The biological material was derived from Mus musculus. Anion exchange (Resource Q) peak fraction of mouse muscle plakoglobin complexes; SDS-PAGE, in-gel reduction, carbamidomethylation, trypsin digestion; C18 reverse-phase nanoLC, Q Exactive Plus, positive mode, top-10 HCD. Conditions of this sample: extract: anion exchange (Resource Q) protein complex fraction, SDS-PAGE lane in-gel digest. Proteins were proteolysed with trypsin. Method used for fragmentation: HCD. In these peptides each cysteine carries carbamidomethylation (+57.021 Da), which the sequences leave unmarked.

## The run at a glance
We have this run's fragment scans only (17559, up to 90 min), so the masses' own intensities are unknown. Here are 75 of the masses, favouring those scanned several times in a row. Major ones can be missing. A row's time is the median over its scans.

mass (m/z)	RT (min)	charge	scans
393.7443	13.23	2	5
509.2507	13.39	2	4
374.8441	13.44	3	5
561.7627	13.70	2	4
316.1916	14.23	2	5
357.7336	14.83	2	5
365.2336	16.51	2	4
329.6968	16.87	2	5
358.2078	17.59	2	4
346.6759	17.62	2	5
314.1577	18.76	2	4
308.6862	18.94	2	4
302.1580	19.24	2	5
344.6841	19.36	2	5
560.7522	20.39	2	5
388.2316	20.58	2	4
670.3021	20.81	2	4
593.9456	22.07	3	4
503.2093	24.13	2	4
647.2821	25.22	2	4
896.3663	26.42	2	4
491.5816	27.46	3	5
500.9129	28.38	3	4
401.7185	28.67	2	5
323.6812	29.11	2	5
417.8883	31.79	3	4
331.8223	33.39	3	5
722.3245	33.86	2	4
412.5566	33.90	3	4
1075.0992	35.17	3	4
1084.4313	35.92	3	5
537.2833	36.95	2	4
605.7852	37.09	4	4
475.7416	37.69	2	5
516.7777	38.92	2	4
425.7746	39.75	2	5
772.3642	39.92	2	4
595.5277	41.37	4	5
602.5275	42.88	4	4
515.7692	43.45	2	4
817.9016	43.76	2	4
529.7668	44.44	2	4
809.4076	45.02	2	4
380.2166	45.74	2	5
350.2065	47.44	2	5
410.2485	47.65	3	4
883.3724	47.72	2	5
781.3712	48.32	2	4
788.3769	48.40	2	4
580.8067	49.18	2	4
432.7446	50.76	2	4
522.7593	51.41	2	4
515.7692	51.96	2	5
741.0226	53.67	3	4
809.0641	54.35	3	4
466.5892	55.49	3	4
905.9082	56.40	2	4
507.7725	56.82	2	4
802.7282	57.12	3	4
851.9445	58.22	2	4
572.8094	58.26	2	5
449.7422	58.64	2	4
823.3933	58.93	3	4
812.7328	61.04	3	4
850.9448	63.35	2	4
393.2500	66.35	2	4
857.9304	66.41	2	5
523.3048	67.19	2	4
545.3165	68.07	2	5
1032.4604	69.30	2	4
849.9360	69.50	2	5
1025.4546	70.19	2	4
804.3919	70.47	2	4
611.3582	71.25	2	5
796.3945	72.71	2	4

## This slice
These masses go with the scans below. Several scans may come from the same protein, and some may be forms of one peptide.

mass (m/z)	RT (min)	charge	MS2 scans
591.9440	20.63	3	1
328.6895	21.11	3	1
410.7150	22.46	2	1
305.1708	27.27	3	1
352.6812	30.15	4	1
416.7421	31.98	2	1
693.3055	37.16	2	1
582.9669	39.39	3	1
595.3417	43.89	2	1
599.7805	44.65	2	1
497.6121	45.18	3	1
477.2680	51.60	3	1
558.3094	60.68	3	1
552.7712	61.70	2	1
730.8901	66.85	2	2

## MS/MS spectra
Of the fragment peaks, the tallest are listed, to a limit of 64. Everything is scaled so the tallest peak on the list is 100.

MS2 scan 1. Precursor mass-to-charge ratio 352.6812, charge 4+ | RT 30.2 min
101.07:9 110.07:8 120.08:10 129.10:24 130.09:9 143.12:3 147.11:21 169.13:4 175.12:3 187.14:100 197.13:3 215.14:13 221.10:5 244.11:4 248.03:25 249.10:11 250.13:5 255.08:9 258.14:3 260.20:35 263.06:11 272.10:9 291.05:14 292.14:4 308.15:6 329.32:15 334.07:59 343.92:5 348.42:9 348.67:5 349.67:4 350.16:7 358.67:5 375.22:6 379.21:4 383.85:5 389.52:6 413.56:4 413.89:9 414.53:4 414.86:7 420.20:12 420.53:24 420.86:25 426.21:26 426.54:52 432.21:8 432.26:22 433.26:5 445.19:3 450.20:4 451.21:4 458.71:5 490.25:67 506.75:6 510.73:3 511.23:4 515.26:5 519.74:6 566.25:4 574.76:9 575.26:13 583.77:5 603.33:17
Assigned peaks: 147.11 -> y_1 +K, 260.20 -> y_2 +I, 375.22 -> y_3 +S(fo), 490.25 -> y_4 +D, 129.10 -> y_1-H2O, 130.09 -> y_1-NH3, 451.21 -> y_8-NH3^2, 143.12 -> a_2, 348.42 -> parent-NH3^4, 120.08 -> imm(F), 348.67 -> parent-NH3^4 M+1
Best hit: GLAFTDVDVDS(fo)IK (uncertain, 40%)

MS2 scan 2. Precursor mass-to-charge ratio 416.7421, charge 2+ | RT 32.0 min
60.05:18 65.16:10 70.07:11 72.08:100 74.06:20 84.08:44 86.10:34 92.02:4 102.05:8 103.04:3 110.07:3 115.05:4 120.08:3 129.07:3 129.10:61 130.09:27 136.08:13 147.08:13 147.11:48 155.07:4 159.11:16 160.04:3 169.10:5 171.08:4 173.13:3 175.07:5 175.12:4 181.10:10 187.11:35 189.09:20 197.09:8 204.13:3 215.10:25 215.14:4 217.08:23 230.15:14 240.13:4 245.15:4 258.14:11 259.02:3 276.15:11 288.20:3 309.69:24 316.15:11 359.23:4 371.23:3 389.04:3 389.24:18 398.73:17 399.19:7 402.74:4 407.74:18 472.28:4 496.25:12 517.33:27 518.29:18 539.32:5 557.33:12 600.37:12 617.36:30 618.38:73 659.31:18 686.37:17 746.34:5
Assigned peaks: 147.11 -> y_1 +K, 276.15 -> y_2 +E, 389.24 -> y_3 +L, 517.33 -> y_4 +K, 618.38 -> y_5 +T, 309.69 -> y_5^2, 359.23 -> y_6^2 +V, 215.10 -> b_2 +(fo)-SV, 316.15 -> b_3 +T, 557.33 -> b_5 +KL, 686.37 -> b_6 +E, 129.10 -> y_1-H2O, 130.09 -> y_1-NH3, 258.14 -> y_2-H2O, 371.23 -> y_3-H2O, 600.37 -> y_5-H2O, 197.09 -> b_2-H2O, 539.32 -> b_5-H2O, 187.11 -> a_2, 407.74 -> parent-H2O^2, 230.15 -> internal TK, 472.28 -> internal TKLE, 60.05 -> imm(S), 72.08 -> imm(V), 74.06 -> imm(T), 84.08 -> imm(K-NH3), 86.10 -> imm(L/I), 102.05 -> imm(E)
Best hit: (fo)-SVTKLEK (uncertain, 50%) or S(fo)VTKLEK (uncertain, 40%)
Positional isomers that this scan does not fully resolve.

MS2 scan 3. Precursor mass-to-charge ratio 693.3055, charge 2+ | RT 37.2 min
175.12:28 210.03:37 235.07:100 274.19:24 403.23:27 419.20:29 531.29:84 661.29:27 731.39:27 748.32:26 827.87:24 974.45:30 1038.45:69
Assigned peaks: 175.12 -> y_1 +R, 1038.45 -> y_10, 235.07 -> b_2 +SM(ox), 419.20 -> b_4 +IA, 974.45 -> y_10-CH4SO
Best hit: SM(ox)IALM(ox)DTDGSGR (probable, 90%)

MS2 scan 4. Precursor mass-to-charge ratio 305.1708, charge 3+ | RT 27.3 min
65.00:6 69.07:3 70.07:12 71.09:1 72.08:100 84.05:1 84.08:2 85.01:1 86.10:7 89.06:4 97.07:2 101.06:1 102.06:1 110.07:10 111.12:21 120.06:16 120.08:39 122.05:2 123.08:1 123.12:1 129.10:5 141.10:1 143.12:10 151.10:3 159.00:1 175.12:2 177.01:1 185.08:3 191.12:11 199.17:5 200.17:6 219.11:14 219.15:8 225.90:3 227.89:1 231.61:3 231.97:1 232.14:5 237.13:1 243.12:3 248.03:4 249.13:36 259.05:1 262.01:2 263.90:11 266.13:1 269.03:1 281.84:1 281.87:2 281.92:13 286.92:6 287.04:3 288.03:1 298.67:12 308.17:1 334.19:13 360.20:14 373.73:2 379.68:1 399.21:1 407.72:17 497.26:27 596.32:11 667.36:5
Assigned peaks: 175.12 -> y_1 +R, 232.14 -> y_2 +G, 360.20 -> y_3 +Q, 497.26 -> y_4 +H, 249.13 -> y_4^2, 596.32 -> y_5 +V, 298.67 -> y_5^2, 667.36 -> y_6 +A, 334.19 -> y_6^2, 407.72 -> y_7^2 +F, 399.21 -> y_7-NH3^2, 219.15 -> a_2, 191.12 -> internal FA-CO, 219.11 -> internal FA, 237.13 -> internal VH, 266.13 -> internal HQ, 308.17 -> internal AVH, 72.08 -> imm(V), 84.05 -> imm(Q-NH3), 110.07 -> imm(H), 120.08 -> imm(F)
Best hit: VFAVHQGR (secure, 99%)

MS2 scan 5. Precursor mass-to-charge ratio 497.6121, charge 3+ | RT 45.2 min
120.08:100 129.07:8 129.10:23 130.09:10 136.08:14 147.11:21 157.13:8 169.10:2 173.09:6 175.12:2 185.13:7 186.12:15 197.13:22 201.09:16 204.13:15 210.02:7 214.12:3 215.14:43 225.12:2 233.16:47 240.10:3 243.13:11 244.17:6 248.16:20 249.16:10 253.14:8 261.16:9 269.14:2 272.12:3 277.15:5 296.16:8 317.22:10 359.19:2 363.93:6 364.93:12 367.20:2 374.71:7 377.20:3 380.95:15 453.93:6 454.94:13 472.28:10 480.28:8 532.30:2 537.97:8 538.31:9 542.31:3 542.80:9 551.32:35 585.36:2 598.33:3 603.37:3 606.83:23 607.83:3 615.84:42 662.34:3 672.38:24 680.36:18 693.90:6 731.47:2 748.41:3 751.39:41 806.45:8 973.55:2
Assigned peaks: 147.11 -> y_1 +K, 248.16 -> y_2 +T, 377.20 -> y_3 +E, 603.37 -> y_5 +LL, 731.47 -> y_6 +K, 551.32 -> y_9^2 +QQN, 615.84 -> y_10^2 +E, 672.38 -> y_11^2 +L, 261.16 -> b_2 +FL, 129.10 -> y_1-H2O, 130.09 -> y_1-NH3, 359.19 -> y_3-H2O, 472.28 -> y_4-H2O, 585.36 -> y_5-H2O, 542.31 -> y_9-H2O^2, 542.80 -> y_9-NH3^2, 606.83 -> y_10-H2O^2, 233.16 -> a_2, 215.14 -> internal LE-CO, 225.12 -> internal LE-H2O, 243.13 -> internal LE, 120.08 -> imm(F)
Best hit: FLEQQNKLLETK (secure, 99%)

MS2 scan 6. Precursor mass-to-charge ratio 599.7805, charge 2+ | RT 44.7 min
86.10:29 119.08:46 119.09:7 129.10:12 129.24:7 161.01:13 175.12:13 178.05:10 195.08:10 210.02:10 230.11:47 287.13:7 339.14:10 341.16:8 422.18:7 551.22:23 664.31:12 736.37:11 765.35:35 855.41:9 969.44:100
Assigned peaks: 175.12 -> y_1 +R, 422.18 -> y_3 +SC, 551.22 -> y_4 +E, 664.31 -> y_5 +L, 765.35 -> y_6 +T, 969.44 -> y_8 +GF, 230.11 -> b_2 +TQ, 287.13 -> b_3 +G, 86.10 -> imm(L/I)
Best hit: TQGFTLESCR (secure, 99%)

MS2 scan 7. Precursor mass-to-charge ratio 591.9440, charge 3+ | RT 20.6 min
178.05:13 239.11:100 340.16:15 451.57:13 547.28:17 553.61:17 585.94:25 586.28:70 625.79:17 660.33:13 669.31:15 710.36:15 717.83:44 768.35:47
Assigned peaks: 717.83 -> y_12^2, 768.35 -> y_13^2 +T, 239.11 -> b_2 +TH, 340.16 -> b_3 +T, 585.94 -> parent-H2O^3, 586.28 -> parent-NH3^3
Best hit: THTAEKHFACNLCGK (uncertain, 60%)

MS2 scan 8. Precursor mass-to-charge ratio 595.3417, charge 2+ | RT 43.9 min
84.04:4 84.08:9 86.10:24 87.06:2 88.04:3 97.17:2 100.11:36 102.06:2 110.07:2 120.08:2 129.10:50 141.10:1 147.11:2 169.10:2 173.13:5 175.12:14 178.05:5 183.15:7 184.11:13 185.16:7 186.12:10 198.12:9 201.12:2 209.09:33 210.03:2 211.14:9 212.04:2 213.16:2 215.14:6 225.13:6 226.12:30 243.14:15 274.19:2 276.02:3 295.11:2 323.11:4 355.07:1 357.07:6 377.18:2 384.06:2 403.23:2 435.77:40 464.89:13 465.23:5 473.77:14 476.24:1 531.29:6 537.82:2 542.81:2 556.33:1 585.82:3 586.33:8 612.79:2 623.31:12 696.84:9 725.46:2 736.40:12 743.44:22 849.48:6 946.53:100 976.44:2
Assigned peaks: 175.12 -> y_1 +R, 377.18 -> y_3 +SD, 476.24 -> y_4 +V, 623.31 -> y_5 +F, 736.40 -> y_6 +I, 849.48 -> y_7 +I, 946.53 -> y_8 +P, 473.77 -> y_8^2, 537.82 -> y_9^2 +K, 243.14 -> b_2 +NK, 225.13 -> b_2-H2O, 226.12 -> b_2-NH3, 87.06 -> a_1, 586.33 -> parent-NH3^2, 183.15 -> internal PI-CO, 211.14 -> internal PI, 84.08 -> imm(K-NH3), 86.10 -> imm(L/I), 88.04 -> imm(D), 120.08 -> imm(F)
Best hit: NKPIIFVSDR at M+1 (secure, 99%)

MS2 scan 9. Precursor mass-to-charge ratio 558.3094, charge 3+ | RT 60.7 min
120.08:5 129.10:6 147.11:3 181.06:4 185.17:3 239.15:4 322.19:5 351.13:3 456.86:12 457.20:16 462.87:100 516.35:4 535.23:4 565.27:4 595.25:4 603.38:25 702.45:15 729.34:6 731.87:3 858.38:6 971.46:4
Assigned peaks: 147.11 -> y_1 +K, 516.35 -> y_4 +LQK, 603.38 -> y_5 +S, 702.45 -> y_6 +V, 729.34 -> b_6, 858.38 -> b_7 +E, 971.46 -> b_8 +L, 129.10 -> y_1-H2O
Best hit: (fo)-SKQLEDELVSLQKK (outside chance, 30%) or S(fo)KQLEDELVSLQKK (outside chance, 10%)
Positional isomers that this scan does not fully resolve.

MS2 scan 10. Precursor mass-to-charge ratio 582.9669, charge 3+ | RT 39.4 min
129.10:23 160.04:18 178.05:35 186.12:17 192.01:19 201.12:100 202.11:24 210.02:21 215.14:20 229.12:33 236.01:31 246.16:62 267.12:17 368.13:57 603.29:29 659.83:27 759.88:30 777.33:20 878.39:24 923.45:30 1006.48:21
Assigned peaks: 246.16 -> y_2 +AR, 777.33 -> y_7, 878.39 -> y_8 +T, 1006.48 -> y_9 +K, 603.29 -> y_11^2 +AQ, 659.83 -> y_12^2 +I, 759.88 -> y_14^2 +SL, 229.12 -> b_2 +VE, 201.12 -> a_2
Best hit: VESLIAQKTEESADAR (probable, 90%)

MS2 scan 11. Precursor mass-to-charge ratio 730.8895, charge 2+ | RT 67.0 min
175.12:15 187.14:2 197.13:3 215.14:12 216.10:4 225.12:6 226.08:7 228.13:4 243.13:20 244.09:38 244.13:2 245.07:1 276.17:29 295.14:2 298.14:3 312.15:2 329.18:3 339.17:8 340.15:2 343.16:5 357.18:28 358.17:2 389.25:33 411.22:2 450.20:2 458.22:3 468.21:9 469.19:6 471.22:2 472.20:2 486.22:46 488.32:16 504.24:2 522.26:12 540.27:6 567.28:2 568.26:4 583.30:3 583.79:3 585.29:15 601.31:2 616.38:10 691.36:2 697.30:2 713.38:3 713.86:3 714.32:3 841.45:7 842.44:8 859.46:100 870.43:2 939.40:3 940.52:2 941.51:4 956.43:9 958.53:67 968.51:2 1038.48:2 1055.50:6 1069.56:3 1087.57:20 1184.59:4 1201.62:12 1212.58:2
Assigned peaks: no ion series assigned
Best hit: unassigned

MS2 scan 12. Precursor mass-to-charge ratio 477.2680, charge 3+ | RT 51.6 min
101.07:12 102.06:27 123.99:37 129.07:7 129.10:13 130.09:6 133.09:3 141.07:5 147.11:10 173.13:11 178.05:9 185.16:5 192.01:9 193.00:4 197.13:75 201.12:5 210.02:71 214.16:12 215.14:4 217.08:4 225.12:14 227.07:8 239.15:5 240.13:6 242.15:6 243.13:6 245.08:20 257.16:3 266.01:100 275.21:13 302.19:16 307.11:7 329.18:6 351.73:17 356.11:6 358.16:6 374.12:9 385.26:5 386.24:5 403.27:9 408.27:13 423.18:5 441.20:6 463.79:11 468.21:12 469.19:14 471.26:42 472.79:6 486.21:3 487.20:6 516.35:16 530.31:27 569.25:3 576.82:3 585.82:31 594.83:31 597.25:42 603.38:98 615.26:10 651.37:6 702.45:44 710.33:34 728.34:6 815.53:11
Assigned peaks: 147.11 -> y_1 +K, 275.21 -> y_2 +K, 403.27 -> y_3 +Q, 516.35 -> y_4 +L, 603.38 -> y_5 +S, 302.19 -> y_5^2, 702.45 -> y_6 +V, 351.73 -> y_6^2, 815.53 -> y_7 +L, 408.27 -> y_7^2, 472.79 -> y_8^2 +E, 530.31 -> y_9^2 +D, 594.83 -> y_10^2 +E, 651.37 -> y_11^2 +L, 242.15 -> b_2 +QL, 486.21 -> b_4 +ED, 615.26 -> b_5 +E, 728.34 -> b_6 +L, 129.10 -> y_1-H2O, 130.09 -> y_1-NH3, 385.26 -> y_3-H2O, 386.24 -> y_3-NH3, 463.79 -> y_8-H2O^2, 585.82 -> y_10-H2O^2, 225.12 -> b_2-NH3, 468.21 -> b_4-H2O, 469.19 -> b_4-NH3, 597.25 -> b_5-H2O, 710.33 -> b_6-H2O, 101.07 -> a_1, 214.16 -> a_2, 471.26 -> parent-H2O^3, 173.13 -> internal SL-CO, 201.12 -> internal SL, 215.14 -> internal LE-CO, 217.08 -> internal ED-CO, 227.07 -> internal ED-H2O, 243.13 -> internal LE, 245.08 -> internal ED, 257.16 -> internal QK, 329.18 -> internal SLQ, 356.11 -> internal EDE-H2O, 358.16 -> internal LED, 374.12 -> internal EDE, 487.20 -> internal LEDE, 102.06 -> imm(E)
Best hit: QLEDELVSLQKK (secure, 99%)

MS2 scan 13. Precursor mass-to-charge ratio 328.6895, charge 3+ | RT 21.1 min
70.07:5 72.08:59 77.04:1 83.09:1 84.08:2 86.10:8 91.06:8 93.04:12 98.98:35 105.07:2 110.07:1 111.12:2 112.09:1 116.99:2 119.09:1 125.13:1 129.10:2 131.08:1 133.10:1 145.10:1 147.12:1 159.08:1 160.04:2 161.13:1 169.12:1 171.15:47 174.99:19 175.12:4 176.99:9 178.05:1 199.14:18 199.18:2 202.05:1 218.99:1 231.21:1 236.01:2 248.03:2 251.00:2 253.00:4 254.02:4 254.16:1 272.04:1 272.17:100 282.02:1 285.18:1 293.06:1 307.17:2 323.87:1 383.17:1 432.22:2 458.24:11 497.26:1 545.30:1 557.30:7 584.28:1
Assigned peaks: no ion series assigned
Best hit: no confident match

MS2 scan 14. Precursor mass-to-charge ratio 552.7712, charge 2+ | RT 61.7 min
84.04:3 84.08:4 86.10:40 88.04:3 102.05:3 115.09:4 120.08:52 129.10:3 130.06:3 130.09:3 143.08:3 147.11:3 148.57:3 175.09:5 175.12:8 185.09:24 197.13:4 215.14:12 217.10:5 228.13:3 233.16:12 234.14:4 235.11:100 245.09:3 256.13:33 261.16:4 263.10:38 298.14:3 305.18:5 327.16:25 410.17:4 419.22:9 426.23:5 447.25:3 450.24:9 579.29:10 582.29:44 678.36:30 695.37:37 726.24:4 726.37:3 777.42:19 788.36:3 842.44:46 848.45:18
Assigned peaks: 147.11 -> y_1 +K, 234.14 -> y_2 +S, 305.18 -> y_3 +A, 419.22 -> y_4 +N, 582.29 -> y_5 +Y, 695.37 -> y_6 +L, 842.44 -> y_7 +F, 263.10 -> b_2 +DF, 410.17 -> b_3 +F, 129.10 -> y_1-H2O, 130.09 -> y_1-NH3, 245.09 -> b_2-H2O, 88.04 -> a_1, 235.11 -> a_2, 233.16 -> internal FL-CO, 261.16 -> internal FL, 84.08 -> imm(K-NH3), 86.10 -> imm(L/I), 120.08 -> imm(F)
Best hit: DFFLYNASK (secure, 99%)

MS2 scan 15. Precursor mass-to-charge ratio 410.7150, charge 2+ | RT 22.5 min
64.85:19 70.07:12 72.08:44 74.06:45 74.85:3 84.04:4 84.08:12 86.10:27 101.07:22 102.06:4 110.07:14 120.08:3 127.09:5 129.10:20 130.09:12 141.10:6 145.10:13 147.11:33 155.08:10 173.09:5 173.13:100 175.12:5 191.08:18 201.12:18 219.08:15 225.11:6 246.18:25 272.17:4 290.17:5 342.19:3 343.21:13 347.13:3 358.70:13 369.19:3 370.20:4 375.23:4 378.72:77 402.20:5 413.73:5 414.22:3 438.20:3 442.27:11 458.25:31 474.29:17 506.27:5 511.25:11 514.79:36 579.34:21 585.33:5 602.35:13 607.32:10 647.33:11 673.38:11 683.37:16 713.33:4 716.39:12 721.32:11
Assigned peaks: 147.11 -> y_1 +K, 246.18 -> y_2 +V, 375.23 -> y_3 +E, 474.29 -> y_4 +V, 602.35 -> y_5 +Q, 673.38 -> y_6 +A, 219.08 -> b_2 +M(ox)A, 347.13 -> b_3 +Q, 129.10 -> y_1-H2O, 130.09 -> y_1-NH3, 585.33 -> y_5-NH3, 155.08 -> b_2-CH4SO, 511.25 -> b_5-CH4SO, 191.08 -> a_2, 378.72 -> parent-CH4SO^2, 402.20 -> parent-NH3^2, 72.08 -> imm(V), 84.04 -> imm(E-H2O), 84.08 -> imm(K-NH3), 101.07 -> imm(Q), 102.06 -> imm(E)
Best hit: M(ox)AQVEVK (secure, 99%)

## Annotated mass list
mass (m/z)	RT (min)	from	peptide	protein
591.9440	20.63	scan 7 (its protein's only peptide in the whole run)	THTAEKHFACNLCGK (uncertain)	Zfp101, if the peptide is right (rests on one peptide)
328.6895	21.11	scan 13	unknown	-
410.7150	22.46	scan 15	M(ox)AQVEVK	Lamb1
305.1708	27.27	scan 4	VFAVHQGR	Fn1
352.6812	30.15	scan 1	GLAFTDVDVDS(fo)IK (only a guess)	Fn1, if the peptide is right
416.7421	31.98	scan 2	(fo)-SVTKLEK (site uncertain)	Tpm1
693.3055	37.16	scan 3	SM(ox)IALM(ox)DTDGSGR	Capn3
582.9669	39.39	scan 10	VESLIAQKTEESADAR	Lamb1
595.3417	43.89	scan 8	NKPIIFVSDR at M+1	Capn3
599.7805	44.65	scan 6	TQGFTLESCR	Capn3
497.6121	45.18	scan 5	FLEQQNKLLETK	Krt85 (or a close relative), a contaminant
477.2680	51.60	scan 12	QLEDELVSLQKK	Tpm1
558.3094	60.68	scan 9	(fo)-SKQLEDELVSLQKK (only a guess)	Tpm1, if the peptide is right
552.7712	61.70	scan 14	DFFLYNASK	Capn3
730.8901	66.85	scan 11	unknown	-

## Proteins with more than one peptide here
- Scans 2 and 12: 2 peptides of Tropomyosin alpha-1 chain (Tpm1, P58771). These scans cover residues 38-49 and 245-251 of its 284 residues. Scan 9 may belong here too.
- Scans 3, 6, 8 and 14: 4 peptides of Calpain-3 (Capn3, Q64691). These scans cover residues 523-531, 599-608 and 689-711 of its 821 residues.
- Scans 10 and 15: 2 peptides of Laminin subunit beta-1 (Lamb1, P02469). These scans cover residues 1264-1270 and 1701-1716 of its 1786 residues.